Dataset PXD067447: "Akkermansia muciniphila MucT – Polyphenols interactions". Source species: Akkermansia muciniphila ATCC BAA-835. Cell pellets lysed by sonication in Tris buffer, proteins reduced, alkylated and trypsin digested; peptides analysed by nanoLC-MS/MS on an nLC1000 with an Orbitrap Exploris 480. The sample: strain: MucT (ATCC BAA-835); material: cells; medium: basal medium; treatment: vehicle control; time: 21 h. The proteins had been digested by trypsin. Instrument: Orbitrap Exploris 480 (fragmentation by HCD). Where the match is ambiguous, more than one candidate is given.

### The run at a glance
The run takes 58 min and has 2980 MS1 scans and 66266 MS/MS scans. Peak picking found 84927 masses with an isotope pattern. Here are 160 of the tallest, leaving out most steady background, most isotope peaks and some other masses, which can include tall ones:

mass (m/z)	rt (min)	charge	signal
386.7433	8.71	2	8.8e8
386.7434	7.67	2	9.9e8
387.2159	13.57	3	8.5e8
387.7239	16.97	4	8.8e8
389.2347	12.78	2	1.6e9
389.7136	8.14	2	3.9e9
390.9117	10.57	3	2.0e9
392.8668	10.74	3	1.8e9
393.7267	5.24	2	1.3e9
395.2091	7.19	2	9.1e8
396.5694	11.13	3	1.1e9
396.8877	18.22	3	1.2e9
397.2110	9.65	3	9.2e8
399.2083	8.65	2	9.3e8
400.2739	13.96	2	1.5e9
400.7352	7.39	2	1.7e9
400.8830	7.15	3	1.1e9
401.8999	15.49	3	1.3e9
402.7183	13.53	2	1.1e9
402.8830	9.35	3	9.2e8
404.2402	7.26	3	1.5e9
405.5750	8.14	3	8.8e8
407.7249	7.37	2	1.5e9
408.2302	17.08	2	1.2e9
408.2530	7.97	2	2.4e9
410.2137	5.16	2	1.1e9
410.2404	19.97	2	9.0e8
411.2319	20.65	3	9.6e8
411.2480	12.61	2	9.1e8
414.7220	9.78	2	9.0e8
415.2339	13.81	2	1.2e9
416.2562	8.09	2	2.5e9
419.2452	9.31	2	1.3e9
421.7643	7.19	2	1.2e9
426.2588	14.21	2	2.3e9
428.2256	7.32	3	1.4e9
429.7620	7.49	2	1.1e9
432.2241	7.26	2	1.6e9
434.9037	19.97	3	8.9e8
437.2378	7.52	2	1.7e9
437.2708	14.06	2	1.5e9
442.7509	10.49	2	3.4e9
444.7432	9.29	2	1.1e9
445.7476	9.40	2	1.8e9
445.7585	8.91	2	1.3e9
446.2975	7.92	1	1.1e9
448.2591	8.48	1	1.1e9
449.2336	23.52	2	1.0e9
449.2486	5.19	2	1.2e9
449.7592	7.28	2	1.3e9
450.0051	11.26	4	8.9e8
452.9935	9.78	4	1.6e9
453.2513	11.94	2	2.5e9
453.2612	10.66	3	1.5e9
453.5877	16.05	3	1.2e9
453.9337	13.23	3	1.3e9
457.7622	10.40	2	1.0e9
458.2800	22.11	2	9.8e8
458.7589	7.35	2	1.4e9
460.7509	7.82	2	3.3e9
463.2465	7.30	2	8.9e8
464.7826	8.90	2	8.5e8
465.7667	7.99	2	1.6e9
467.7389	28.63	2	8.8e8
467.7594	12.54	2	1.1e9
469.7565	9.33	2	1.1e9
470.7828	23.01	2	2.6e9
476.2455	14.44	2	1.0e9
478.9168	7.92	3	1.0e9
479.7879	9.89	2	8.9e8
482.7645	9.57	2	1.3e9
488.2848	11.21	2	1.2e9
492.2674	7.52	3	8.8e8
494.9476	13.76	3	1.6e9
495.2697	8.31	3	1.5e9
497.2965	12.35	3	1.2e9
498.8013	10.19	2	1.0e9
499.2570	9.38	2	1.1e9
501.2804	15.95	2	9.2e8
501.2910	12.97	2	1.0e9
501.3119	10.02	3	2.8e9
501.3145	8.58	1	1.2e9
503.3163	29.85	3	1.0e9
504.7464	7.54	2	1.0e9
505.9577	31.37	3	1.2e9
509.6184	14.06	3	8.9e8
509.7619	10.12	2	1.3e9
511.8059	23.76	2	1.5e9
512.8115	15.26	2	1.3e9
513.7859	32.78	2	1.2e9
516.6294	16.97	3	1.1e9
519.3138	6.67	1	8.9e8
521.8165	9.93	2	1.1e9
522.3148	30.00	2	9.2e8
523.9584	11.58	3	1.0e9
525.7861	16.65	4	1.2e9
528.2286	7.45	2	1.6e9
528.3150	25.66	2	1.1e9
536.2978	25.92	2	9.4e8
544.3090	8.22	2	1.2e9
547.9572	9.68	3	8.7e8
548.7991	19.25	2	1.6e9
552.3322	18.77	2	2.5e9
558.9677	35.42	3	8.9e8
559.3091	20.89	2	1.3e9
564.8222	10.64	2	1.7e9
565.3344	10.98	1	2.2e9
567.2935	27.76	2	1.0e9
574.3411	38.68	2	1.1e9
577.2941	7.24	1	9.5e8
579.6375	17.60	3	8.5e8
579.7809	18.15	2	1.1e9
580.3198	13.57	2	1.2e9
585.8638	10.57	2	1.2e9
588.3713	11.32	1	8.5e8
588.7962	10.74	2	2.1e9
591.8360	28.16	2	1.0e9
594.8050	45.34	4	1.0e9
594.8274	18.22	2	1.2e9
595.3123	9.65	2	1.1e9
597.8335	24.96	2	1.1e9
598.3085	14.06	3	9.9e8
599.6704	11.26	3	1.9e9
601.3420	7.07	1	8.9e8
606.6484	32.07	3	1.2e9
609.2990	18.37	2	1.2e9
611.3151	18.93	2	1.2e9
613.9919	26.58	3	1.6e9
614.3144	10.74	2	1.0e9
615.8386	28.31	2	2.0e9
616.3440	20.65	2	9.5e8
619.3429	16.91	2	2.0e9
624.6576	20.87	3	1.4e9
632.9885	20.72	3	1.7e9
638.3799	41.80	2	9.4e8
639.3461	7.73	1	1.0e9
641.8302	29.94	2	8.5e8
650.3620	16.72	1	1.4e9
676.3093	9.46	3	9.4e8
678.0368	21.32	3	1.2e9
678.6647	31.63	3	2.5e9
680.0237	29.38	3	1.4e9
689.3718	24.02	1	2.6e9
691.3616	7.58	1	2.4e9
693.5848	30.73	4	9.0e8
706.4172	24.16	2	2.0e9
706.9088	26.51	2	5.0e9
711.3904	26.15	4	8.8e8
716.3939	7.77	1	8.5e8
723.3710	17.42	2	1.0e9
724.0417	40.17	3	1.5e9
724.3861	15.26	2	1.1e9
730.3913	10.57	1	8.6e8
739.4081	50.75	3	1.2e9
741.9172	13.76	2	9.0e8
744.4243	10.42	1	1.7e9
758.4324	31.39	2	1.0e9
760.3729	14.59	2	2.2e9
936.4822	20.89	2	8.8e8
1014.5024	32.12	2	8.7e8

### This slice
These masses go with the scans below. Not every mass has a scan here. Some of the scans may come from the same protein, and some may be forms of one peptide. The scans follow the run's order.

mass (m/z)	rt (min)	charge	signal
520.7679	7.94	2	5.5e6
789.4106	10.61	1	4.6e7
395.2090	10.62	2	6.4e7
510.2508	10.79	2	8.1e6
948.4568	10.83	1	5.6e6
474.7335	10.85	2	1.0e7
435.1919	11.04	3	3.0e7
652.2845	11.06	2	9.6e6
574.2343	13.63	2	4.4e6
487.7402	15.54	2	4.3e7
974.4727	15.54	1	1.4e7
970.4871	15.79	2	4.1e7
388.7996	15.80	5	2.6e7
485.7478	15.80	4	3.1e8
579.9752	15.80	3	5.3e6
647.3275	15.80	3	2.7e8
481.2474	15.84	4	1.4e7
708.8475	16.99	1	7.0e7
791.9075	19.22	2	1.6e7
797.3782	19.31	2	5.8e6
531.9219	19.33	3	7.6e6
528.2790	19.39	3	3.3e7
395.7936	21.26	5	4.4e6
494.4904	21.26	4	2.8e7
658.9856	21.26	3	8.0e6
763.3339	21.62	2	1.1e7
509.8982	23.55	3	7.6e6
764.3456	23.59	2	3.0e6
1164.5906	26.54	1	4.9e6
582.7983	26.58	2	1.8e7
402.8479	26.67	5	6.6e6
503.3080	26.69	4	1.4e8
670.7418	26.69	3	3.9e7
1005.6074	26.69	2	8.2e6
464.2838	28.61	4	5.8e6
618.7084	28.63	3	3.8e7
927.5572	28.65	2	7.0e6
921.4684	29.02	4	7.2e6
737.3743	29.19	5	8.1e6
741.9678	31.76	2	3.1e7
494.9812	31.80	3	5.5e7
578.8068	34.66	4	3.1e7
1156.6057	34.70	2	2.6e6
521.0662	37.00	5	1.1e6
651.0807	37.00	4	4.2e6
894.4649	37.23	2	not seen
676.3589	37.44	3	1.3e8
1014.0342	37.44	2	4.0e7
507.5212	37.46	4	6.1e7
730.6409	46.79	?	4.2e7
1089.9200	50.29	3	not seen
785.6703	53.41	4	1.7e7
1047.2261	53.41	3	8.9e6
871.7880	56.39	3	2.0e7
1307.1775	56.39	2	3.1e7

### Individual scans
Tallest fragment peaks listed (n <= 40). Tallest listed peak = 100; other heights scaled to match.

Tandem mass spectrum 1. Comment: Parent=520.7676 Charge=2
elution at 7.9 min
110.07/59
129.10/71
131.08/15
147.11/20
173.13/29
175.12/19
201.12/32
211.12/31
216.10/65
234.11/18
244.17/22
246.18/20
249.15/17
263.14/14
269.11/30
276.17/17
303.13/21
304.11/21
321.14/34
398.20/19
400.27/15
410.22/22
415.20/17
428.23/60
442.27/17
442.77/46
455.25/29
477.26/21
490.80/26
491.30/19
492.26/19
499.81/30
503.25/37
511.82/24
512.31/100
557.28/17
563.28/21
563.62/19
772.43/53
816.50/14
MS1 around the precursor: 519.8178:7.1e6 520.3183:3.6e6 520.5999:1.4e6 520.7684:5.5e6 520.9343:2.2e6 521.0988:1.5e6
Annotated peaks: 175.12 [y1+ +R], 400.27 [y3+ +KP], 772.43 [y7+], 455.25 [y8++ +H], 269.11 [b2+ +MH], 321.14 [b6++], 249.15 [y4-H2O++], 110.07 [Imm-H]
Leading candidate: MHGLSDKPR
Posterior probability: 95%

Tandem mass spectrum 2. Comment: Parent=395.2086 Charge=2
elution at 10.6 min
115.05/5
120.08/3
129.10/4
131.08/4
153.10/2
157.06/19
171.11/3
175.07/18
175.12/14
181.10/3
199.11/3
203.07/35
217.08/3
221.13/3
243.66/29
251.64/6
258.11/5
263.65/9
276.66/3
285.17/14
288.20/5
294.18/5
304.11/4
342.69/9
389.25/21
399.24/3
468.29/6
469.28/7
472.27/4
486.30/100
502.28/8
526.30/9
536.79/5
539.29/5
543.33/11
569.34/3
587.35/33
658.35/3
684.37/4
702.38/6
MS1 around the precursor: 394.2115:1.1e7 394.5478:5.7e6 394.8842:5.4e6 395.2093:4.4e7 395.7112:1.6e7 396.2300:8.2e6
Annotated peaks: 175.12 [y1+ +R], 288.20 [y2+ +I], 389.25 [y3+ +T], 486.30 [y4+ +P], 243.66 [y4++], 587.35 [y5+ +T], 294.18 [y5++], 702.38 [y6+ +D], 203.07 [b2+ +SD], 304.11 [b3+ +T], 468.29 [y4-H2O+], 469.28 [y4-NH3+], 569.34 [y5-H2O+], 285.17 [y5-H2O++], 684.37 [y6-H2O+], 342.69 [y6-H2O++], 175.07 [a2+], 171.11 [internal TP-CO], 181.10 [internal TP-H2O], 199.11 [internal TP], 217.08 [internal DT]
Leading candidate: SDTPTIR
Posterior probability: 99%

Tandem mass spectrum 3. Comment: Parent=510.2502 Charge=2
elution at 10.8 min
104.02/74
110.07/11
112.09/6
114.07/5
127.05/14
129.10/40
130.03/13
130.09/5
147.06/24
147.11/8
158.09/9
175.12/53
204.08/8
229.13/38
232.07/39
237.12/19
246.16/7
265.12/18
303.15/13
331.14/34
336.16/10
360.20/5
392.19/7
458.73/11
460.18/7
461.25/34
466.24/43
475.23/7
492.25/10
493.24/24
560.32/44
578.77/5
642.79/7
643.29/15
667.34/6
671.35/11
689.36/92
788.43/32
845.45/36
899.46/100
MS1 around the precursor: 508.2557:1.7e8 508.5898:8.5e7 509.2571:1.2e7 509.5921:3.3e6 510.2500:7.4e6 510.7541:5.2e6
Annotated peaks: 175.12 [y1+ +R], 246.16 [y2+ +A], 360.20 [y3+ +N], 461.25 [y4+ +T], 560.32 [y5+ +V], 689.36 [y6+ +E], 788.43 [y7+ +V], 845.45 [y8+ +G], 232.07 [b2+ +C(pam)G], 331.14 [b3+ +V], 158.09 [y1-NH3+], 229.13 [y2-NH3+], 671.35 [y6-H2O+], 147.06 [a1+], 204.08 [a2+], 303.15 [a3+], 112.09 [Imm-R-NH3]
Leading candidate: C(pam)GVEVTNAR
Posterior probability: 90%

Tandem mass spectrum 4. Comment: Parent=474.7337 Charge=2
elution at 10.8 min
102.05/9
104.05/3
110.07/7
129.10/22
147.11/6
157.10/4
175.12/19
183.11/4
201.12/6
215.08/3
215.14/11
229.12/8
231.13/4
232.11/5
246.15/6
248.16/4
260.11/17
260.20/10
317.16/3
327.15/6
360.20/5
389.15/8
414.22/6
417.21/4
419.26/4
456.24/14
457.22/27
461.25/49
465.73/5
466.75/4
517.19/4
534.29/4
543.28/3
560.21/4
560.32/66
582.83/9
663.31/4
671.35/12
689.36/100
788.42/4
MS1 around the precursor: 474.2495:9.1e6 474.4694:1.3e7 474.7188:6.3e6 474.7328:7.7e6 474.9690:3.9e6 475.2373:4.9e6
Relative to scan 3, this peptide measures about 71.03 Da lighter. Shared peaks include that scan's y1+, y2+, y3+, y4+, y5+, y6+ and y7+. Moved by the same mass: scan 3's b3+ to 260.11.
Annotated peaks: 175.12 [y1+ +R], 246.15 [y2+ +A], 360.20 [y3+ +N], 461.25 [y4+ +T], 231.13 [y4++], 560.32 [y5+ +V], 689.36 [y6+ +E], 788.42 [y7+ +V], 260.11 [b3+ +CGV], 389.15 [b4+ +E], 543.28 [y5-NH3+], 671.35 [y6-H2O+], 414.22 [y8-H2O++], 232.11 [a3+], 465.73 [prec-H2O++], 129.10 [internal GV-CO], 157.10 [internal GV], 183.11 [internal VT-H2O], 201.12 [internal VT], 229.12 [internal VE], 102.05 [Imm-E]
Leading candidate: CGVEVTNAR
Posterior probability: 99%

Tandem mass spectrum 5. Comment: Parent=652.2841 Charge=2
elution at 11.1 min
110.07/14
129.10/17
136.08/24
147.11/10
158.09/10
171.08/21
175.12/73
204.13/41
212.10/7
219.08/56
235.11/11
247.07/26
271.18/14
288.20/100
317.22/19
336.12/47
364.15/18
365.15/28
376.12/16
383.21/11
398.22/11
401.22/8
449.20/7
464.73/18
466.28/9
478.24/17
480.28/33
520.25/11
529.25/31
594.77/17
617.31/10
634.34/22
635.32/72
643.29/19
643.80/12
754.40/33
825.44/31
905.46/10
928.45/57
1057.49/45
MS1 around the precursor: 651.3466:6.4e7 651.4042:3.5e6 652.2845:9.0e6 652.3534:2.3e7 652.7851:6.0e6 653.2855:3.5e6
Annotated peaks: 175.12 [y1+ +R], 466.28 [y3+ +YK], 754.40 [y6+ +CGK], 825.44 [y7+ +A], 928.45 [y8+ +C], 464.73 [y8++], 1057.49 [y9+ +E], 529.25 [y9++], 594.77 [y10++ +M], 247.07 [b2+ +DM], 376.12 [b3+ +E], 158.09 [y1-NH3+], 520.25 [y9-H2O++], 219.08 [a2+], 136.08 [Imm-Y]
Leading candidate: DMECACGKYKR
Posterior probability: 99%

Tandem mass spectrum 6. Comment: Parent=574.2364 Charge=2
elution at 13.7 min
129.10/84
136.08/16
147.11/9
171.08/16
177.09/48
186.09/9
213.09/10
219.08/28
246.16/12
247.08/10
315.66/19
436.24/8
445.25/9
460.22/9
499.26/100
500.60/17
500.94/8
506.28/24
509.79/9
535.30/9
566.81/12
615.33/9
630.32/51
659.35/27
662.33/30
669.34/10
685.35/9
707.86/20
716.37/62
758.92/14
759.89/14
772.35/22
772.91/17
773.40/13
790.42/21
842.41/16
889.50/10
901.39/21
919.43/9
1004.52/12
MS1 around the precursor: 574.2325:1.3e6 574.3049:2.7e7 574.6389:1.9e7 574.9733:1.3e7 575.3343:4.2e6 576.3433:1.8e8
Relative to scan 5, the neutral mass is about 156.10 Da lighter. Shared peaks include scan 5's b2+. Shifted by that mass: scan 5's y7+ to 669.34 (y6+ here), y8+ to 772.35 (y7+ here), y9+ to 901.39 (y8+ here).
Annotated peaks: 147.11 [y1+ +K], 669.34 [y6+], 772.35 [y7+ +C], 901.39 [y8+ +E], 247.08 [b2+ +DM], 129.10 [y1-H2O+], 219.08 [a2+], 136.08 [Imm-Y]
Leading candidate: DMECACGKYK
Posterior probability: 90%

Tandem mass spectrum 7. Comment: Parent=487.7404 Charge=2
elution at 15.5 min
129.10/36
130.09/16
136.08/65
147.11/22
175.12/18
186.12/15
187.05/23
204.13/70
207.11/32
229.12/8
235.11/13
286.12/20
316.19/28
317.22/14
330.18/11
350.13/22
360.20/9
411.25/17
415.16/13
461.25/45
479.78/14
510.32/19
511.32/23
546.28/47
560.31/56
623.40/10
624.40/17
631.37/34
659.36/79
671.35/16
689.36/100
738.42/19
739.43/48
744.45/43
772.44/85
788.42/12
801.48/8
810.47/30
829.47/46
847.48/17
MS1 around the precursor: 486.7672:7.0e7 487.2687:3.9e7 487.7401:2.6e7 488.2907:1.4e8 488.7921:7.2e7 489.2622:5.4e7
Against scan 4, this peptide measures about 26.01 Da heavier. The peaks in common include that scan's y1+, y3+, y4+, y5+, y6+ and y7+. Shifted by that mass: scan 4's b3+ to 286.12, b4+ to 415.16.
Annotated peaks: 175.12 [y1+ +R], 360.20 [y3+ +NA], 461.25 [y4+ +T], 560.31 [y5+ +V], 689.36 [y6+ +E], 788.42 [y7+ +V], 187.05 [b2+ +(+26)-CG], 286.12 [b3+ +V], 415.16 [b4+ +E], 671.35 [y6-H2O+]
Leading candidate: (+26)-CGVEVTNAR
Posterior probability: 85%

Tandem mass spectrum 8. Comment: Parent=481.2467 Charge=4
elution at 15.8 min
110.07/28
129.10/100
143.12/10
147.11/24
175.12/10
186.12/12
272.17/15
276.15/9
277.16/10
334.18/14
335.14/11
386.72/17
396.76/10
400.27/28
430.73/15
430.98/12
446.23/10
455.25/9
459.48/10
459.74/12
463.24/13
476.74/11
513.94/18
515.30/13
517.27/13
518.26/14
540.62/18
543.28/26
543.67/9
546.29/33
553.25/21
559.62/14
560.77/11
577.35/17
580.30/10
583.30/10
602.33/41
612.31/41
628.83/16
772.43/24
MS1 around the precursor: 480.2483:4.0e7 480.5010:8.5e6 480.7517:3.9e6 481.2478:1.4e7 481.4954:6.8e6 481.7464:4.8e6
Annotated peaks: 175.12 [y1+ +R], 272.17 [y2+ +P], 400.27 [y3+ +K], 515.30 [y4+ +D], 602.33 [y5+ +S], 772.43 [y7+ +GL], 386.72 [y7++], 455.25 [y8++ +H], 513.94 [y13+++], 546.29 [y14+++ +P], 430.73 [y15++++ +T(-h2o)], 612.31 [y16+++ +D], 476.74 [prec-H2O++++], 110.07 [Imm-H], 430.98 [y15++++ 13C]
Leading candidate: SDT(-h2o)PTIREMHGLSDKPR
Posterior probability: 25%
Next best: SDTPT(-h2o)IREMHGLSDKPR (25%); S(-h2o)DTPTIREMHGLSDKPR (15%); SDTPTIRE(-h2o)MHGLSDKPR (15%)
The peaks do not settle the modification site.

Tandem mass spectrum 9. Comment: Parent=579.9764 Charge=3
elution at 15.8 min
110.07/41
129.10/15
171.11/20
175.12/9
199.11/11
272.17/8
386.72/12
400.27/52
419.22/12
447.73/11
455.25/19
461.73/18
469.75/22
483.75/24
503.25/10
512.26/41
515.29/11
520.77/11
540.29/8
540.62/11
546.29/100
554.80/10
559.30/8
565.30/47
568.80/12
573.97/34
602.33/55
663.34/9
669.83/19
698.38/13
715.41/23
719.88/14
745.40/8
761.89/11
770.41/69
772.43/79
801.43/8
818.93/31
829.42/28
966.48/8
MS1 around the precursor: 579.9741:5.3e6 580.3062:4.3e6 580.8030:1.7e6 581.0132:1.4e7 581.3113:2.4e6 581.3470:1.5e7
Against scan 1, this peptide measures about 697.39 Da heavier. Shared peaks include that scan's y1+, y3+, y7+ and y8++. Shifted by that mass, divided by the ion's charge: that scan's b2+ to 966.48 (b8+ here), b6++ to 669.83 (b12++ here).
Annotated peaks: 175.12 [y1+ +R], 272.17 [y2+ +P], 400.27 [y3+ +K], 515.29 [y4+ +D], 602.33 [y5+ +S], 715.41 [y6+ +L], 772.43 [y7+ +G], 386.72 [y7++], 455.25 [y8++ +H], 520.77 [y9++ +M], 663.34 [y11++ +RE], 719.88 [y12++ +I], 770.41 [y13++ +T], 818.93 [y14++ +P], 546.29 [y14+++], 199.11 [b2+ +TP], 698.38 [b6+], 829.42 [b7+ +M], 966.48 [b8+ +H], 483.75 [b8++], 512.26 [b9++ +G], 568.80 [b10++ +L], 669.83 [b12++ +SD], 761.89 [y13-NH3++], 503.25 [b9-H2O++], 171.11 [a2+], 801.43 [a7+], 573.97 [prec-H2O+++], 110.07 [Imm-H]
Leading candidate: TPTIREMHGLSDKPR
Posterior probability: 99%

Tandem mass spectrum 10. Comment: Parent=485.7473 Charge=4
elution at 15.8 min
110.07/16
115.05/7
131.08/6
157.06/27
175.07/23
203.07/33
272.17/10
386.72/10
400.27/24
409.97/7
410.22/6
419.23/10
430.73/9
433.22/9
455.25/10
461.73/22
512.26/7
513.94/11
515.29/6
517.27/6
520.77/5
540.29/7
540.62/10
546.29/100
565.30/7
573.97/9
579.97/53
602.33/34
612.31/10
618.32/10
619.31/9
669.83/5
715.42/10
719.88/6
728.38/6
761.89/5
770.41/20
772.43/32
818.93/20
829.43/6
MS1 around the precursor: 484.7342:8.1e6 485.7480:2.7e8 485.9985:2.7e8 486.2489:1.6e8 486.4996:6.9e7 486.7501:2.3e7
Against scan 9, the neutral mass is about 202.05 Da heavier. The two peak together, so the shorter may have broken off the longer in the ion source. Shared peaks include scan 9's y7+, y7++, y8++, y9++, y12++, y13++, y14++ and y14+++. Shifted by that mass, divided by the ion's charge: that scan's b10++ to 669.83 (b12++ here).
Annotated peaks: 272.17 [y2+ +PR], 400.27 [y3+ +K], 515.29 [y4+ +D], 602.33 [y5+ +S], 715.42 [y6+ +L], 772.43 [y7+ +G], 386.72 [y7++], 455.25 [y8++ +H], 520.77 [y9++ +M], 719.88 [y12++ +IRE], 770.41 [y13++ +T], 513.94 [y13+++], 818.93 [y14++ +P], 546.29 [y14+++], 409.97 [y14++++], 579.97 [y15+++ +T], 618.32 [y16+++ +D], 203.07 [b2+ +SD], 669.83 [b12++], 512.26 [y9-NH3++], 761.89 [y13-NH3++], 175.07 [a2+], 728.38 [internal PTIREM], 110.07 [Imm-H], 410.22 [y14++++ 13C]
Leading candidate: SDTPTIREMHGLSDKPR
Posterior probability: 99%

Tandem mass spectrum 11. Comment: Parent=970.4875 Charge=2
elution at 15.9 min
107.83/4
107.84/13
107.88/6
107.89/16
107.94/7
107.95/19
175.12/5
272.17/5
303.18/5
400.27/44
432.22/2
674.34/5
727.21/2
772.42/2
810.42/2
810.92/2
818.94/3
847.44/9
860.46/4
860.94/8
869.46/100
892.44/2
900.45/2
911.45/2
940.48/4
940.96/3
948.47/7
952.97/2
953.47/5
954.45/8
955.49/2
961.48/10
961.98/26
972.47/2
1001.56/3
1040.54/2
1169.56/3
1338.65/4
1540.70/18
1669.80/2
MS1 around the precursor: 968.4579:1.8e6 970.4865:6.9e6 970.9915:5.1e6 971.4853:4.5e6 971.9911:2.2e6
Same neutral mass as scan 10, in a different charge state and at about the same time. Recurring here: that scan's y2+, y3+, y7+ and y14++.
Annotated peaks: 175.12 [y1+ +R], 272.17 [y2+ +P], 400.27 [y3+ +K], 772.42 [y7+], 1040.54 [y9+ +MH], 1169.56 [y10+ +E], 818.94 [y14++], 869.46 [y15++ +T], 900.45 [b8+], 1338.65 [b12+], 1540.70 [b14+ +SD], 810.42 [y14-NH3++], 860.46 [y15-H2O++], 860.94 [y15-NH3++], 961.48 [prec-H2O++], 961.98 [prec-NH3++], 810.92 [y14-NH3++ 13C]
Leading candidate: SDTPTIREMHGLSDKPR
Posterior probability: 99%

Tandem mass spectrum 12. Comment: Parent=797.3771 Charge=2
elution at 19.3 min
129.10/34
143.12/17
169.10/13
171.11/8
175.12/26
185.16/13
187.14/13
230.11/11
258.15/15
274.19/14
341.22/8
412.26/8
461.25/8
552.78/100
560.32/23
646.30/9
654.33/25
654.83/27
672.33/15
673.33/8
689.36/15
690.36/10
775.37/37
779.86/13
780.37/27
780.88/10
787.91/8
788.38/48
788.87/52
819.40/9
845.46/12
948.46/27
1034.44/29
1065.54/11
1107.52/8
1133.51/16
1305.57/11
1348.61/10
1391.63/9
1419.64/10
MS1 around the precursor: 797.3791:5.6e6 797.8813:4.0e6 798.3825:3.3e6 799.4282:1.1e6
Against scan 4, the neutral mass is about 645.29 Da heavier. Recurring here: scan 4's y1+, y4+, y5+ and y6+. Shifted by that mass: scan 4's b4+ to 1034.44 (b10+ here).
Annotated peaks: 175.12 [y1+ +R], 461.25 [y4+ +TNA], 560.32 [y5+ +V], 689.36 [y6+ +E], 845.46 [y8+ +GV], 948.46 [y9+ +C], 552.78 [y10++ +R], 171.11 [b2+ +GI], 646.30 [b6+], 1034.44 [b10+], 1133.51 [b11+ +V], 1348.61 [b13+ +TN], 1419.64 [b14+ +A], 672.33 [y6-NH3+], 1305.57 [y12-NH3+], 143.12 [a2+], 788.38 [prec-H2O++], 788.87 [prec-NH3++]
Leading candidate: GITCDRCGVEVTNAR
Posterior probability: 99%

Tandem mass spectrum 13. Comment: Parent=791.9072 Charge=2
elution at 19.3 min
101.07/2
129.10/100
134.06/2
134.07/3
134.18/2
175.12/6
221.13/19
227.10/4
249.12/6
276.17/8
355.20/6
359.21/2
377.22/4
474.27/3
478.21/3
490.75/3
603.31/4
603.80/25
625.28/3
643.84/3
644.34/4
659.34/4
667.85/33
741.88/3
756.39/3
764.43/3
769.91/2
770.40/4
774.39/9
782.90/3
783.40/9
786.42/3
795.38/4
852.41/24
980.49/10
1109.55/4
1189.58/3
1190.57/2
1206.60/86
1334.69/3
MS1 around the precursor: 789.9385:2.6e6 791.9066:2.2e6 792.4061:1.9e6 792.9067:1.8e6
Annotated peaks: 175.12 [y1+ +R], 478.21 [y3+ +C(pam)E], 625.28 [y4+ +F], 795.38 [y6+ +GL], 852.41 [y7+ +G], 980.49 [y8+ +K], 490.75 [y8++], 1109.55 [y9+ +E], 1206.60 [y10+ +P], 603.80 [y10++], 1334.69 [y11+ +K], 667.85 [y11++], 249.12 [b2+ +TF], 377.22 [b3+ +K], 474.27 [b4+ +P], 603.31 [b5+ +E], 1189.58 [y10-NH3+], 659.34 [y11-NH3++], 359.21 [b3-H2O+], 221.13 [a2+], 782.90 [prec-H2O++], 783.40 [prec-NH3++], 227.10 [internal PE], 276.17 [internal FK], 355.20 [internal KPE]
Leading candidate: TFKPEKGGLFC(pam)ER
Posterior probability: 75%

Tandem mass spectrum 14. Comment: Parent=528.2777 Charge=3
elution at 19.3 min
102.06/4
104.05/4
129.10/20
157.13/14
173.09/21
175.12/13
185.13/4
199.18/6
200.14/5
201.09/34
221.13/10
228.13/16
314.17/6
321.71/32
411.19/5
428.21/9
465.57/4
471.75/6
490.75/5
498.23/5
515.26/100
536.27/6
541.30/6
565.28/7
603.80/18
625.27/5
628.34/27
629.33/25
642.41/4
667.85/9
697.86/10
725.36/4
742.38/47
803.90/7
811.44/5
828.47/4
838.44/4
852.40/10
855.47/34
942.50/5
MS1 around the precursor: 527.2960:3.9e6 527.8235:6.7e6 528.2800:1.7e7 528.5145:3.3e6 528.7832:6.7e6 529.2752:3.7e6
Annotated peaks: 175.12 [y1+ +R], 625.27 [y4+ +FC(pam)E], 852.40 [y7+ +GGL], 490.75 [y8++ +K], 603.80 [y10++ +PE], 667.85 [y11++ +K], 221.13 [a2+], 102.06 [Imm-E]
Leading candidate: TFKPEKGGLFC(pam)ER
Posterior probability: 40%

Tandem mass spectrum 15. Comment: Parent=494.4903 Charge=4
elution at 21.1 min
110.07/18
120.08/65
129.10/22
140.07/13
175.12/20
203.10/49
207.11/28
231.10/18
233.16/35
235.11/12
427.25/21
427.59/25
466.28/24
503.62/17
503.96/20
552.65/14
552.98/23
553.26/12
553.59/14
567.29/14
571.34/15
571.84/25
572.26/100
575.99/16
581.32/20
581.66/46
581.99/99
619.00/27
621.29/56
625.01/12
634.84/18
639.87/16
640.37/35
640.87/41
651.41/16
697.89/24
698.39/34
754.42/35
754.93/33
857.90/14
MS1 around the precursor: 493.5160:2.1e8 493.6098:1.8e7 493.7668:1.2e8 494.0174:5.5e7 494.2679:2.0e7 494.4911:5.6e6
Relative to scan 5, the neutral mass is about 671.38 Da heavier. Recurring here: scan 5's y1+, y3+ and y6+.
Annotated peaks: 175.12 [y1+ +R], 466.28 [y3+ +YK], 754.42 [y6+ +CGK], 553.26 [y14+++], 857.90 [y15++ +G], 572.26 [y15+++], 621.29 [y16+++ +F], 233.16 [a2+], 120.08 [Imm-F]
Leading candidate: IFGPTRDMECACGKYKR
Posterior probability: 90%

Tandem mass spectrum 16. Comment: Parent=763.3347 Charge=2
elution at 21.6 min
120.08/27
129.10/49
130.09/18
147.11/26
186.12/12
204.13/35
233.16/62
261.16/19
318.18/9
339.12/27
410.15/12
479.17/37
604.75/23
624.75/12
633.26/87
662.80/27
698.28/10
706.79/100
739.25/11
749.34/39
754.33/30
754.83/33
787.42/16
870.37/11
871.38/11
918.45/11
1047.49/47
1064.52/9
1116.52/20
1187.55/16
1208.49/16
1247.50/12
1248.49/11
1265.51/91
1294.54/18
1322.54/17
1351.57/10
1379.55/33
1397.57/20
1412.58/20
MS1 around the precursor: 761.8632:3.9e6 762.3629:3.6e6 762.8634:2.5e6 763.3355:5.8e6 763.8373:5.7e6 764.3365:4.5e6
Annotated peaks: 147.11 [y1+ +K], 204.13 [y2+ +G], 739.25 [y7+], 1208.49 [y11+], 604.75 [y11++], 1265.51 [y12+ +G], 633.26 [y12++], 1412.58 [y13+ +F], 706.79 [y13++], 261.16 [b2+ +IF], 318.18 [b3+ +G], 787.42 [b7+], 1322.54 [b12+], 1379.55 [b13+ +G], 129.10 [y1-H2O+], 130.09 [y1-NH3+], 186.12 [y2-H2O+], 1247.50 [y12-H2O+], 1248.49 [y12-NH3+], 624.75 [y12-NH3++], 698.28 [y13-NH3++], 233.16 [a2+], 1294.54 [a12+], 754.33 [prec-H2O++], 120.08 [Imm-F], 754.83 [prec-H2O++ 13C]
Leading candidate: IFGPTRDM(ox)E(-h2o)CACGK
Posterior probability: 35%

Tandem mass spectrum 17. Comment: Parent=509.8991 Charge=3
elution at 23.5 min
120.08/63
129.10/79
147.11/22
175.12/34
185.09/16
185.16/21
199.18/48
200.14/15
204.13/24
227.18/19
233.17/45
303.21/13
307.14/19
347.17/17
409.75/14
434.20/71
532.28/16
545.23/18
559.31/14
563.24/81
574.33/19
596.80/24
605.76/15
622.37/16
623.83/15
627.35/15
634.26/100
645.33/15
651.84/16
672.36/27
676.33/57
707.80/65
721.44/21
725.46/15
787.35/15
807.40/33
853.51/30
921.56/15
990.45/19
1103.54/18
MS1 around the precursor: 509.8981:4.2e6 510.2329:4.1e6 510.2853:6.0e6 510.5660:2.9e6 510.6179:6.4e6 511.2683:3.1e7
Annotated peaks: 147.11 [y1+ +K], 204.13 [y2+ +G], 307.14 [y3+ +C], 605.76 [y11++], 634.26 [y12++ +G], 707.80 [y13++ +F], 129.10 [y1-H2O+], 233.17 [a2+], 120.08 [Imm-F]
Leading candidate: IFGPTRDMECACGK
Posterior probability: 90%
Probable co-eluting peptide: LLAKIDAQLESGDR, charge 3, m/z 510.29; its peaks: 175.12 [y1+], 227.18 [b2+], 347.17 [y3+], 434.20 [y4+], 563.24 [y5+], 676.33 [y6+], 725.46 [b7+], 853.51 [b8+], 990.45 [y9+], 1103.54 [y10+]

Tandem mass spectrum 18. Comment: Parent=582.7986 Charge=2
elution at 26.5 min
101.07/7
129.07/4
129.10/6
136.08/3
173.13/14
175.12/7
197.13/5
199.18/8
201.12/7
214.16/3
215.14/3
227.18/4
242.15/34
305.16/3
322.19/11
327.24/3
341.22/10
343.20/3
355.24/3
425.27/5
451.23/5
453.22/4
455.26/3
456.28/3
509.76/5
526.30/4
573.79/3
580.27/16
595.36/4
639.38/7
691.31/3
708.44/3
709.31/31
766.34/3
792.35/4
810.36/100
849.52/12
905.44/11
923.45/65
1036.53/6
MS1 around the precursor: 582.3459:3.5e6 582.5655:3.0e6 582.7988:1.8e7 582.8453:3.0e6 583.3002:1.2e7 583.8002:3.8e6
Annotated peaks: 175.12 [y1+ +R], 322.19 [y2+ +F], 451.23 [y3+ +E], 580.27 [y4+ +E], 709.31 [y5+ +E], 810.36 [y6+ +T], 923.45 [y7+ +L], 1036.53 [y8+ +I], 129.07 [b2+ +GA], 242.15 [b3+ +I], 355.24 [b4+ +L], 456.28 [b5+ +T], 305.16 [y2-NH3+], 691.31 [y5-H2O+], 792.35 [y6-H2O+], 905.44 [y7-H2O+], 453.22 [y7-H2O++], 509.76 [y8-H2O++], 101.07 [a2+], 214.16 [a3+], 327.24 [a4+], 573.79 [prec-H2O++], 197.13 [internal LT-H2O], 199.18 [internal IL-CO], 215.14 [internal LT], 227.18 [internal IL]
Leading candidate: GAILTEEEFR
Posterior probability: 99%
Probable co-eluting peptide: SLNPLLANPPK, charge 2, m/z 582.35; its peaks: 201.12 [b2+], 341.22 [y3+], 455.26 [y4+], 526.30 [y5+], 639.38 [y6+], 849.52 [y8+]

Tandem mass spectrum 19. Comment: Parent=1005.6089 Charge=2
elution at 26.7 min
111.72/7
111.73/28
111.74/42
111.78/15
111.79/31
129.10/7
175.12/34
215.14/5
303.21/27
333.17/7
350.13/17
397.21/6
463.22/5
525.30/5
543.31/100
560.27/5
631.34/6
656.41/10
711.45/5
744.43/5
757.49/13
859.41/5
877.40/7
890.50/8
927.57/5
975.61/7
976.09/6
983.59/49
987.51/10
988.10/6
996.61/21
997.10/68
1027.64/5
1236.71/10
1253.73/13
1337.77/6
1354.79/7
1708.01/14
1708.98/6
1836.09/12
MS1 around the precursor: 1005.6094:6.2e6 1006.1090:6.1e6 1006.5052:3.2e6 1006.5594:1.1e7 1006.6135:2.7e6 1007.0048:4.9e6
Annotated peaks: 175.12 [y1+ +R], 303.21 [y2+ +K], 1027.64 [y8+], 1253.73 [y10+ +PE], 1354.79 [y11+ +T], 215.14 [b2+ +TL], 757.49 [b7+], 1708.01 [b15+], 1836.09 [b16+ +K], 1236.71 [y10-NH3+], 1337.77 [y11-NH3+], 996.61 [prec-H2O++], 997.10 [prec-NH3++]
Leading candidate: TLLSLKTPEVIIRNEKR
Posterior probability: 90%

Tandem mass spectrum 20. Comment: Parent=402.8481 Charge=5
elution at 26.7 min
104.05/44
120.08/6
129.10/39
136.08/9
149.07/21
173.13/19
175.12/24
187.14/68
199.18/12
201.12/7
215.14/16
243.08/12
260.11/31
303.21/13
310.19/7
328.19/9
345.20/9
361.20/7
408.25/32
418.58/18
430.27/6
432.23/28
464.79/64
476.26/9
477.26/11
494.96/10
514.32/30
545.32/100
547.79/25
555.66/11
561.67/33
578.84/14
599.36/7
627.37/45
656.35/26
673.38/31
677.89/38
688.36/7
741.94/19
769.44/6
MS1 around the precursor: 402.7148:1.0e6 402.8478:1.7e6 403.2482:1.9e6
Same neutral mass as scan 19, in a different charge state and at about the same time. Shared peaks include that scan's b2+, y1+ and y2+.
Annotated peaks: 175.12 [y1+ +R], 303.21 [y2+ +K], 408.25 [y6++], 464.79 [y7++ +I], 310.19 [y7+++], 514.32 [y8++ +V], 578.84 [y9++ +E], 627.37 [y10++ +P], 418.58 [y10+++], 677.89 [y11++ +T], 741.94 [y12++ +K], 494.96 [y12+++], 561.67 [y14+++ +SL], 599.36 [y15+++ +L], 215.14 [b2+ +TL], 187.14 [a2+], 173.13 [internal LS-CO], 201.12 [internal LS], 430.27 [internal SLKT]
Leading candidate: TLLSLKTPEVIIRNEKR
Posterior probability: 99%

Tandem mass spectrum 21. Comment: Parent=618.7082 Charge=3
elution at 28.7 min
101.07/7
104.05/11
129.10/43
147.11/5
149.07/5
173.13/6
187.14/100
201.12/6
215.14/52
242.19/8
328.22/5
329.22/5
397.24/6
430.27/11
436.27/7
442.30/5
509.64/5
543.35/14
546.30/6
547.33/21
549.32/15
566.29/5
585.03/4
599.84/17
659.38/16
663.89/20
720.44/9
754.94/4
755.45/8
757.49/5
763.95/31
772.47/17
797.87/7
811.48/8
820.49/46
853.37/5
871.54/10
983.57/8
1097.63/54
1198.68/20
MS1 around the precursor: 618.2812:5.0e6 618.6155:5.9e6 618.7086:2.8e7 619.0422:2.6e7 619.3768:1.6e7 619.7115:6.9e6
Relative to scan 19, the neutral mass is about 156.10 Da lighter. Recurring here: that scan's b2+ and b7+. Shifted by that mass: scan 19's y2+ to 147.11 (y1+ here), y8+ to 871.54 (y7+ here), y10+ to 1097.63 (y9+ here), y11+ to 1198.68 (y10+ here).
Annotated peaks: 147.11 [y1+ +K], 546.30 [y4+ +RNE], 659.38 [y5+ +I], 772.47 [y6+ +I], 871.54 [y7+ +V], 436.27 [y7++], 1097.63 [y9+ +PE], 549.32 [y9++], 1198.68 [y10+ +T], 599.84 [y10++], 663.89 [y11++ +K], 720.44 [y12++ +L], 763.95 [y13++ +S], 509.64 [y13+++], 820.49 [y14++ +L], 547.33 [y14+++], 215.14 [b2+ +TL], 328.22 [b3+ +L], 757.49 [b7+], 983.57 [b9+ +PE], 129.10 [y1-H2O+], 755.45 [y6-NH3+], 754.94 [y13-H2O++], 811.48 [y14-H2O++], 397.24 [b4-H2O+], 187.14 [a2+], 173.13 [internal LS-CO], 201.12 [internal LS], 242.19 [internal LK], 329.22 [internal SLK], 430.27 [internal SLKT], 442.30 [internal LSLK]
Leading candidate: TLLSLKTPEVIIRNEK
Posterior probability: 99%

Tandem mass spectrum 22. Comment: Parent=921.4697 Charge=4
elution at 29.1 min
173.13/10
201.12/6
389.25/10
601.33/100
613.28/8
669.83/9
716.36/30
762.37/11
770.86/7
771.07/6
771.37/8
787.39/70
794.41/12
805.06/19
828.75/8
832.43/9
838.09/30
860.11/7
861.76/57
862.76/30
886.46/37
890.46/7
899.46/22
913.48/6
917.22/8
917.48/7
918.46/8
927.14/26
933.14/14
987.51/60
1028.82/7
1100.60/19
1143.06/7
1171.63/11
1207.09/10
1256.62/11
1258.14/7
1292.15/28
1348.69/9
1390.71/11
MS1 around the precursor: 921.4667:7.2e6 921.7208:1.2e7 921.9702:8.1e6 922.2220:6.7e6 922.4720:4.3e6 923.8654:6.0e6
Annotated peaks: 389.25 [y3+ +TIR], 601.33 [y5+ +PD], 716.36 [y6+ +D], 787.39 [y7+ +A], 886.46 [y8+ +V], 987.51 [y9+ +T], 1100.60 [y10+ +I], 1171.63 [y11+ +A], 613.28 [b11++], 669.83 [b12++ +L], 770.86 [b14++ +SD], 1143.06 [b20++], 762.37 [b20+++], 1207.09 [b21++ +Q], 805.06 [b21+++], 1256.62 [b22++ +V], 838.09 [b22+++], 1292.15 [b23++ +A], 861.76 [b23+++], 1348.69 [b24++ +I], 899.46 [b24+++], 933.14 [b25+++ +T], 917.22 [prec-NH3++++], 173.13 [internal LS-CO], 201.12 [internal LS], 771.37 [b14++ 13C]
Leading candidate: SDTPTIREMHGLSDKPRTFDQVAITVADPDTIR
Posterior probability: 90%

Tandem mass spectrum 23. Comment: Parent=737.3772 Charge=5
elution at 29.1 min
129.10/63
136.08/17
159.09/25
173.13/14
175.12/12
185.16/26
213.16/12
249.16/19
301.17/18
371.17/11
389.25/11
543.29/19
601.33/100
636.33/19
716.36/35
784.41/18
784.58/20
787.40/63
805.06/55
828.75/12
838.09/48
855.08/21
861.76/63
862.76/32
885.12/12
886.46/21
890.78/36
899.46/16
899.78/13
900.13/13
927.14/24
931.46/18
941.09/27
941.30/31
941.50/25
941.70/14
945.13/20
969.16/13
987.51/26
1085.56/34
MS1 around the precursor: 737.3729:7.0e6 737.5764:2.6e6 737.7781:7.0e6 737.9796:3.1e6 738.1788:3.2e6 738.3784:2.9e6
The same neutral mass as scan 22, at another charge and at about the same time. Shared peaks include scan 22's b23+++, b24+++, y3+, y5+, y6+, y7+, y8+ and y9+.
Annotated peaks: 175.12 [y1+ +R], 389.25 [y3+ +TI], 601.33 [y5+ +PD], 301.17 [y5++], 716.36 [y6+ +D], 787.40 [y7+ +A], 886.46 [y8+ +V], 987.51 [y9+ +T], 805.06 [b21+++], 838.09 [b22+++ +V], 861.76 [b23+++ +A], 899.46 [b24+++ +I]
Leading candidate: SDTPTIREMHGLSDKPRTFDQVAITVADPDTIR
Posterior probability: 90%

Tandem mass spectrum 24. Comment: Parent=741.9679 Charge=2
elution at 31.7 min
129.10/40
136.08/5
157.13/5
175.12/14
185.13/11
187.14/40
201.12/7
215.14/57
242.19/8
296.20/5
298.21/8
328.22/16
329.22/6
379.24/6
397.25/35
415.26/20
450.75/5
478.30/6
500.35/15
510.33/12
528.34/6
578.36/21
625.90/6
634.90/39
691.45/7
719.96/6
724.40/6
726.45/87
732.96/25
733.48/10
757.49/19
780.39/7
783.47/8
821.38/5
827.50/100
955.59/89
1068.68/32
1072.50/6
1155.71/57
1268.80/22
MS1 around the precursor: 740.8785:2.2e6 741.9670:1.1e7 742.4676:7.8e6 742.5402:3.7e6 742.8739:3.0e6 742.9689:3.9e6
Relative to scan 21, this peptide measures about 371.18 Da lighter. The peaks in common include that scan's b2+, b3+ and b7+. Shifted by that mass, divided by the ion's charge: scan 21's y4+ to 175.12 (y1+ here), y7+ to 500.35 (y4+ here), y9+ to 726.45 (y6+ here), y10+ to 827.50 (y7+ here), y11++ to 478.30 (y8++ here).
Annotated peaks: 175.12 [y1+ +R], 500.35 [y4+ +VII], 726.45 [y6+ +PE], 827.50 [y7+ +T], 955.59 [y8+ +K], 478.30 [y8++], 1068.68 [y9+ +L], 1155.71 [y10+ +S], 578.36 [y10++], 1268.80 [y11+ +L], 634.90 [y11++], 691.45 [y12++ +L], 215.14 [b2+ +TL], 328.22 [b3+ +L], 415.26 [b4+ +S], 528.34 [b5+ +L], 757.49 [b7+ +KT], 625.90 [y11-H2O++], 397.25 [b4-H2O+], 510.33 [b5-H2O+], 187.14 [a2+], 732.96 [prec-H2O++], 201.12 [internal LS], 242.19 [internal LK], 329.22 [internal SLK]
Leading candidate: TLLSLKTPEVIIR
Posterior probability: 99%

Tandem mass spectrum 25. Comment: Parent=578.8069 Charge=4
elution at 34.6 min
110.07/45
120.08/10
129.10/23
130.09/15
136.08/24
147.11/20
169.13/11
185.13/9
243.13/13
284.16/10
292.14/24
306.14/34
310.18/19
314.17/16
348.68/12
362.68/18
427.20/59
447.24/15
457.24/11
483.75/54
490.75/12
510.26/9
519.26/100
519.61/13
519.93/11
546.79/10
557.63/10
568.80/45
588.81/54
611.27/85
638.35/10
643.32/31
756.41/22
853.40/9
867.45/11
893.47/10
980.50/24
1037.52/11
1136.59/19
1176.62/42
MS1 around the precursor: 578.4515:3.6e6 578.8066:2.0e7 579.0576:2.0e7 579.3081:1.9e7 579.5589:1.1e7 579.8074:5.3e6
Annotated peaks: 147.11 [y1+ +K], 310.18 [y2+ +Y], 457.24 [y3+ +F], 643.32 [y4+ +W], 756.41 [y5+ +I], 893.47 [y6+ +H], 447.24 [y6++], 980.50 [y7+ +S], 490.75 [y7++], 1176.62 [y9+ +PV], 588.81 [y9++], 638.35 [y10++ +V], 611.27 [b5+], 306.14 [b5++], 362.68 [b6++ +I], 853.40 [b7+ +E], 427.20 [b7++], 483.75 [b8++ +L], 1037.52 [b9+ +A], 519.26 [b9++], 1136.59 [b10+ +V], 568.80 [b10++], 519.61 [b14+++], 129.10 [y1-H2O+], 130.09 [y1-NH3+], 185.13 [internal LA], 243.13 [internal IE], 284.16 [internal PVS], 314.17 [internal ELA], 110.07 [Imm-H], 120.08 [Imm-F], 136.08 [Imm-Y]
Leading candidate: ERMGHIELAVPVSHIWFYK
Posterior probability: 99%

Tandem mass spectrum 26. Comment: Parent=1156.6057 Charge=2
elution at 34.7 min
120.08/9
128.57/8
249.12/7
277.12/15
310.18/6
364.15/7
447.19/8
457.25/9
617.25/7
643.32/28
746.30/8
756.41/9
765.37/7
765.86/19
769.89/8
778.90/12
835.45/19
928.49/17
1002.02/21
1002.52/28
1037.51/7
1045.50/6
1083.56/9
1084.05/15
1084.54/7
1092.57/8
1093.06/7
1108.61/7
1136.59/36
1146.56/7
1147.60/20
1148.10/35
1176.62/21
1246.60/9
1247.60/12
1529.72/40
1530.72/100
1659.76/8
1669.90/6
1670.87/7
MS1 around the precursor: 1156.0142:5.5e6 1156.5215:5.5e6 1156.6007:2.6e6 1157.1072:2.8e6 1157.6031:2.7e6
The same neutral mass as scan 25, in a different charge state and at about the same time. Recurring here: that scan's b9+, b10+, y2+, y3+, y4+, y5+ and y9+.
Annotated peaks: 310.18 [y2+ +YK], 457.25 [y3+ +F], 643.32 [y4+ +W], 756.41 [y5+ +I], 1176.62 [y9+], 1037.51 [b9+], 1136.59 [b10+ +V], 778.90 [b14++], 1669.90 [b15+ +I], 835.45 [b15++], 928.49 [b16++ +W], 1002.02 [b17++ +F], 1083.56 [b18++ +Y], 769.89 [b14-H2O++], 1147.60 [prec-H2O++], 1148.10 [prec-NH3++], 120.08 [Imm-F], 1002.52 [b17++ 13C]
Leading candidate: ERMGHIELAVPVSHIWFYK
Posterior probability: 90%

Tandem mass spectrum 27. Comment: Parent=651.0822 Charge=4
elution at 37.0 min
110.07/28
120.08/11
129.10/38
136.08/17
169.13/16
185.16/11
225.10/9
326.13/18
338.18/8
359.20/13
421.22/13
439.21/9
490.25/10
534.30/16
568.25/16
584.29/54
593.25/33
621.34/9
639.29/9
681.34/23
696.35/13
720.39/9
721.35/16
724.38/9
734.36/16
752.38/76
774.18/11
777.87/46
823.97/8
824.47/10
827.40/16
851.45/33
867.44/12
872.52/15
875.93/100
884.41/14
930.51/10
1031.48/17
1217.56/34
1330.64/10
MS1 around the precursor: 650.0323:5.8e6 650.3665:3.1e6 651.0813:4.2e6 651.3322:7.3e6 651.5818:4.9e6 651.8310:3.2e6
Annotated peaks: 359.20 [y3+ +PSR], 490.25 [y4+ +M], 593.25 [y5+ +C], 721.35 [y6+ +K], 884.41 [y7+ +Y], 1031.48 [y8+ +F], 1217.56 [y9+ +W], 1330.64 [y10+ +I], 734.36 [y11++ +H], 777.87 [y12++ +S], 827.40 [y13++ +V], 875.93 [y14++ +P], 584.29 [y14+++], 326.13 [b3+ +MGH], 439.21 [b4+ +I], 568.25 [b5+ +E], 681.34 [b6+ +L], 752.38 [b7+ +A], 851.45 [b8+ +V], 724.38 [a7+], 225.10 [internal SH], 338.18 [internal SHI], 421.22 [internal PVSH], 534.30 [internal PVSHI], 720.39 [internal PVSHIW], 110.07 [Imm-H], 120.08 [Imm-F], 136.08 [Imm-Y]
Leading candidate: MGHIELAVPVSHIWFYKCMPSR
Posterior probability: 99%

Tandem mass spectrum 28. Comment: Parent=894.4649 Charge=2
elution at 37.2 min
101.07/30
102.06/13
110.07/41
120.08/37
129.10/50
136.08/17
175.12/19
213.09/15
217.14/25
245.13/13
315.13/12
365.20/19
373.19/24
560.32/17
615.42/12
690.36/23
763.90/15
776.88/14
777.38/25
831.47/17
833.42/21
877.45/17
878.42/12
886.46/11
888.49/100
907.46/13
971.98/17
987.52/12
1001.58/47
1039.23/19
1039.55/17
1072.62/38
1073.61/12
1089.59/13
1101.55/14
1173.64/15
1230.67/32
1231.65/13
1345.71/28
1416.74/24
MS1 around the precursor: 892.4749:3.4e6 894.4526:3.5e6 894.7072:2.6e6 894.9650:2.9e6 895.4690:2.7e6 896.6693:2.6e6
Annotated peaks: 175.12 [y1+ +R], 886.46 [y8+], 987.52 [y9+ +T], 101.07 [Imm-Q], 120.08 [Imm-F]
Leading candidate: (+26)-TFDQVAITVADPDTIR
Posterior probability: 35%

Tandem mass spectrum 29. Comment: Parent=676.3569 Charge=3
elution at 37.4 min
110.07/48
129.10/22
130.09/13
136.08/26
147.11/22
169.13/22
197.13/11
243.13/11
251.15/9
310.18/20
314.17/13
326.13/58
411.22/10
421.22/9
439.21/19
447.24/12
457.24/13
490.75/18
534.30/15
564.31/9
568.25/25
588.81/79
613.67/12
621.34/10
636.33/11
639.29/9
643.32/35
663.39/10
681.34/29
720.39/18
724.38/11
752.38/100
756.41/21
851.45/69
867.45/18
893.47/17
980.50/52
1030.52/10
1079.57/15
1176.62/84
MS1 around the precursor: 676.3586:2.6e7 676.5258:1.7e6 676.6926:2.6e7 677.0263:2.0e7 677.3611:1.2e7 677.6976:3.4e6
Compared with scan 26, this peptide measures about 285.15 Da lighter. Recurring here: that scan's y2+, y3+, y4+, y5+ and y9+. Shifted by that mass, divided by the ion's charge: that scan's b9+ to 752.38 (b7+ here), b10+ to 851.45 (b8+ here), b14++ to 636.33 (b12++ here).
Annotated peaks: 147.11 [y1+ +K], 310.18 [y2+ +Y], 457.24 [y3+ +F], 643.32 [y4+ +W], 756.41 [y5+ +I], 893.47 [y6+ +H], 447.24 [y6++], 980.50 [y7+ +S], 490.75 [y7++], 1079.57 [y8+ +V], 1176.62 [y9+ +P], 588.81 [y9++], 613.67 [y15+++], 326.13 [b3+ +MGH], 439.21 [b4+ +I], 568.25 [b5+ +E], 681.34 [b6+ +L], 752.38 [b7+ +A], 851.45 [b8+ +V], 636.33 [b12++], 129.10 [y1-H2O+], 130.09 [y1-NH3+], 411.22 [a4+], 724.38 [a7+], 169.13 [internal VP-CO], 197.13 [internal VP], 243.13 [internal IE], 251.15 [internal HI], 314.17 [internal ELA], 421.22 [internal PVSH], 534.30 [internal PVSHI], 110.07 [Imm-H], 136.08 [Imm-Y]
Leading candidate: MGHIELAVPVSHIWFYK
Posterior probability: 99%

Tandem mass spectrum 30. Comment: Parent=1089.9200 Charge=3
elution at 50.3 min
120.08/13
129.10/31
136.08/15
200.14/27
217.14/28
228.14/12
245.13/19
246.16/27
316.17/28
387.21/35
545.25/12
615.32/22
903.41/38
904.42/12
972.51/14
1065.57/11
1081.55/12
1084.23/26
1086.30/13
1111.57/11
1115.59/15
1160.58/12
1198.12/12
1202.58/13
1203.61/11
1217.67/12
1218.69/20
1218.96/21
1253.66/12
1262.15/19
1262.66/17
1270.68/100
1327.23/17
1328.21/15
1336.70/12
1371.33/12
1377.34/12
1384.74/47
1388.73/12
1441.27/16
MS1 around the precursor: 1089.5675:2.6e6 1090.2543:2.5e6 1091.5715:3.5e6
Annotated peaks: 1217.67 [y10+], 972.51 [y16++], 1065.57 [y18++ +AD], 1270.68 [y22++], 1327.23 [y23++ +L], 1384.74 [y24++ +D], 1441.27 [y25++ +I], 245.13 [b2+ +ML], 316.17 [b3+ +A], 387.21 [b4+ +A], 615.32 [b6+ +ID], 129.10 [y1-H2O+], 1262.15 [y22-NH3++], 217.14 [a2+], 1084.23 [prec-NH3+++]
Leading candidate: MLAAIDLPTLVADLQEQLDNTNSKQNKRK
Posterior probability: 90%

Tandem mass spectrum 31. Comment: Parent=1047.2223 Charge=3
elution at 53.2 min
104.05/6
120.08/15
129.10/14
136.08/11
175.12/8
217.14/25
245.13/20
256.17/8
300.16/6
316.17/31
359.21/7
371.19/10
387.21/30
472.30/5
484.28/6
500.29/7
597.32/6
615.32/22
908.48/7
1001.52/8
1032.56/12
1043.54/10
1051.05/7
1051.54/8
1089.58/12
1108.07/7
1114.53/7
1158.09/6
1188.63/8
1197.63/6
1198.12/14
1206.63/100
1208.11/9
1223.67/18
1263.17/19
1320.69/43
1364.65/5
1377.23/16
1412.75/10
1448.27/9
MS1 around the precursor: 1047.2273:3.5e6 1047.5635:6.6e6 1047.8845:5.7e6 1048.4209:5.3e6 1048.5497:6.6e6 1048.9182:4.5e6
Against scan 30, the neutral mass is about 128.09 Da lighter. The peaks in common include that scan's b2+, b3+, b4+ and b6+. Moved by the same mass, divided by the ion's charge: scan 30's y10+ to 1089.58 (y9+ here), y16++ to 908.48 (y15++ here), y18++ to 1001.52 (y17++ here), y22++ to 1206.63 (y21++ here), y23++ to 1263.17 (y22++ here).
Annotated peaks: 175.12 [y1+ +R], 1089.58 [y9+], 908.48 [y15++], 1001.52 [y17++ +AD], 1051.05 [y18++ +V], 1158.09 [y20++ +TL], 1206.63 [y21++ +P], 1263.17 [y22++ +L], 1320.69 [y23++ +D], 1377.23 [y24++ +I], 1412.75 [y25++ +A], 1448.27 [y26++ +A], 245.13 [b2+ +ML], 316.17 [b3+ +A], 387.21 [b4+ +A], 500.29 [b5+ +I], 615.32 [b6+ +D], 1197.63 [y21-H2O++], 1198.12 [y21-NH3++], 597.32 [b6-H2O+], 217.14 [a2+], 359.21 [a4+], 472.30 [a5+], 256.17 [internal LAA], 300.16 [internal AID], 371.19 [internal LQE], 104.05 [Imm-M]
Leading candidate: MLAAIDLPTLVADLQEQLDNTNSKQNKR
Posterior probability: 90%

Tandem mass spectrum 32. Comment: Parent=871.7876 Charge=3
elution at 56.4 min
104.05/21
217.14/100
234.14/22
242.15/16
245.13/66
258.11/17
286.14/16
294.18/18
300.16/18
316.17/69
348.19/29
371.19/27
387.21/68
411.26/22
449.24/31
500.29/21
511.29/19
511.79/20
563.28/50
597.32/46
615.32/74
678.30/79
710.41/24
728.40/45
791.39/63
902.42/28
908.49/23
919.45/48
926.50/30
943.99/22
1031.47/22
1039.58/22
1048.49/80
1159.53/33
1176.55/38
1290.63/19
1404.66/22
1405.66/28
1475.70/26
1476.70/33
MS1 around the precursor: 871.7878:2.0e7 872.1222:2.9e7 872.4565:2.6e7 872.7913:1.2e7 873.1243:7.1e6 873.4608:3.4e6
Compared with scan 31, the neutral mass is about 526.30 Da lighter. The peaks in common include that scan's b2+, b3+, b4+, b5+ and b6+. Moved by the same mass: that scan's y9+ to 563.28 (y5+ here).
Annotated peaks: 234.14 [y2+ +SK], 348.19 [y3+ +N], 449.24 [y4+ +T], 563.28 [y5+ +N], 678.30 [y6+ +D], 791.39 [y7+ +L], 919.45 [y8+ +Q], 1048.49 [y9+ +E], 1176.55 [y10+ +Q], 1404.66 [y12+ +DL], 1475.70 [y13+ +A], 245.13 [b2+ +ML], 316.17 [b3+ +A], 387.21 [b4+ +A], 500.29 [b5+ +I], 615.32 [b6+ +D], 728.40 [b7+ +L], 926.50 [b9+ +PT], 1039.58 [b10+ +L], 902.42 [y8-NH3+], 1031.47 [y9-NH3+], 1159.53 [y10-NH3+], 908.49 [b9-H2O+], 217.14 [a2+], 242.15 [internal LQ], 258.11 [internal QE], 286.14 [internal VAD], 300.16 [internal AID], 371.19 [internal LQE], 411.26 [internal PTLV], 597.32 [internal PTLVAD], 104.05 [Imm-M], 1405.66 [y12+ 13C], 1476.70 [y13+ 13C]
Leading candidate: MLAAIDLPTLVADLQEQLDNTNSK
Posterior probability: 99%

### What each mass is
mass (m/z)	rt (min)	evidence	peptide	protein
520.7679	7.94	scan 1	MHGLSDKPR	rpoC
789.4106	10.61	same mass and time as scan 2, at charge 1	SDTPTIR	rpoC
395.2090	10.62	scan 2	SDTPTIR	rpoC
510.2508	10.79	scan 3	C(pam)GVEVTNAR	rpoC
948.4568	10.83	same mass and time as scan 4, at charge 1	CGVEVTNAR	rpoC
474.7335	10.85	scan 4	CGVEVTNAR	rpoC
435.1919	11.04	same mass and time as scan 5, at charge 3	DMECACGKYKR	rpoC
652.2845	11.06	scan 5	DMECACGKYKR	rpoC
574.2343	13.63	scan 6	DMECACGKYK	rpoC
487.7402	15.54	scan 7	(+26)-CGVEVTNAR	rpoC
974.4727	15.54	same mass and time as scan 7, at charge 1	(+26)-CGVEVTNAR	rpoC
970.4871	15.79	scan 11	SDTPTIREMHGLSDKPR	rpoC
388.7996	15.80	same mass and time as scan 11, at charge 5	SDTPTIREMHGLSDKPR	rpoC
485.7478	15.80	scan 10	SDTPTIREMHGLSDKPR	rpoC
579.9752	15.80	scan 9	TPTIREMHGLSDKPR	rpoC
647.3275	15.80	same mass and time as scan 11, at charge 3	SDTPTIREMHGLSDKPR	rpoC
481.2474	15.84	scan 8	SDT(-h2o)PTIREMHGLSDKPR (only a guess)	rpoC, if the peptide is right
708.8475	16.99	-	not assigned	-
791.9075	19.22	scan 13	TFKPEKGGLFC(pam)ER (uncertain)	rpoC, if the peptide is right
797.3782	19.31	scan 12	GITCDRCGVEVTNAR	rpoC
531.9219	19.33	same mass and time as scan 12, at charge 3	GITCDRCGVEVTNAR	rpoC
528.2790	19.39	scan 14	TFKPEKGGLFC(pam)ER (only a guess)	rpoC, if the peptide is right
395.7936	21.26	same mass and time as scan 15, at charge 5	IFGPTRDMECACGKYKR	rpoC
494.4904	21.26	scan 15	IFGPTRDMECACGKYKR	rpoC
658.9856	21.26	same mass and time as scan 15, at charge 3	IFGPTRDMECACGKYKR	rpoC
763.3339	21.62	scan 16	IFGPTRDM(ox)E(-h2o)CACGK (only a guess)	rpoC, if the peptide is right
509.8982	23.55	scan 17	IFGPTRDMECACGK	rpoC
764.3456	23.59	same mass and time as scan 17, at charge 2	IFGPTRDMECACGK	rpoC
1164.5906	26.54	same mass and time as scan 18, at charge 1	GAILTEEEFR	rpoC
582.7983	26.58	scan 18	GAILTEEEFR	rpoC
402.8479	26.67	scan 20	TLLSLKTPEVIIRNEKR	rpoC
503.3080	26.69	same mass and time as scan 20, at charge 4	TLLSLKTPEVIIRNEKR	rpoC
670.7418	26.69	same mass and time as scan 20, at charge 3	TLLSLKTPEVIIRNEKR	rpoC
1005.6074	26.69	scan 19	TLLSLKTPEVIIRNEKR	rpoC
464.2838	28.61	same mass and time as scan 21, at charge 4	TLLSLKTPEVIIRNEK	rpoC
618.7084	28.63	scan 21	TLLSLKTPEVIIRNEK	rpoC
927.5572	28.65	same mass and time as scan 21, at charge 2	TLLSLKTPEVIIRNEK	rpoC
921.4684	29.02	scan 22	SDTPTIREMHGLSDKPRTFDQVAITVADPDTIR	rpoC
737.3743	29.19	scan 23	SDTPTIREMHGLSDKPRTFDQVAITVADPDTIR	rpoC
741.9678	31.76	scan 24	TLLSLKTPEVIIR	rpoC
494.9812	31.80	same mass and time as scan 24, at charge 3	TLLSLKTPEVIIR	rpoC
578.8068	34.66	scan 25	ERMGHIELAVPVSHIWFYK	rpoC
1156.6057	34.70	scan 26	ERMGHIELAVPVSHIWFYK	rpoC
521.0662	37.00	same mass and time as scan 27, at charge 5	MGHIELAVPVSHIWFYKCMPSR	rpoC
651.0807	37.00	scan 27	MGHIELAVPVSHIWFYKCMPSR	rpoC
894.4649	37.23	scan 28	(+26)-TFDQVAITVADPDTIR (only a guess)	rpoC, if the peptide is right
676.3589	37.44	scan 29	MGHIELAVPVSHIWFYK	rpoC
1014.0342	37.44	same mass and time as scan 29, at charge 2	MGHIELAVPVSHIWFYK	rpoC
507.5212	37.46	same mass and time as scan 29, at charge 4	MGHIELAVPVSHIWFYK	rpoC
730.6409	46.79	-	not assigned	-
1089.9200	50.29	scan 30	MLAAIDLPTLVADLQEQLDNTNSKQNKRK	rpoC
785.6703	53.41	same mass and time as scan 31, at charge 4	MLAAIDLPTLVADLQEQLDNTNSKQNKR	rpoC
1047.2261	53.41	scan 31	MLAAIDLPTLVADLQEQLDNTNSKQNKR	rpoC
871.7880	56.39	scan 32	MLAAIDLPTLVADLQEQLDNTNSK	rpoC
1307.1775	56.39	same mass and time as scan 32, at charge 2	MLAAIDLPTLVADLQEQLDNTNSK	rpoC

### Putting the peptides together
- Scans 1, 2, 3, 4, 5, 6, 7, 9, 10, 11, 12, 15, 17, 18, 19, 20, 21, 22, 23, 24, 25, 26, 27, 29, 30, 31 and 32: 21 peptides of DNA-directed RNA polymerase subunit beta' (rpoC, B2UQY1). These scans cover residues 2-34, 64-80, 85-99, 103-126, 160-169, 192-220 and 285-301 of its 1398 residues. Scans 8, 13, 14, 16 and 28 may belong here too.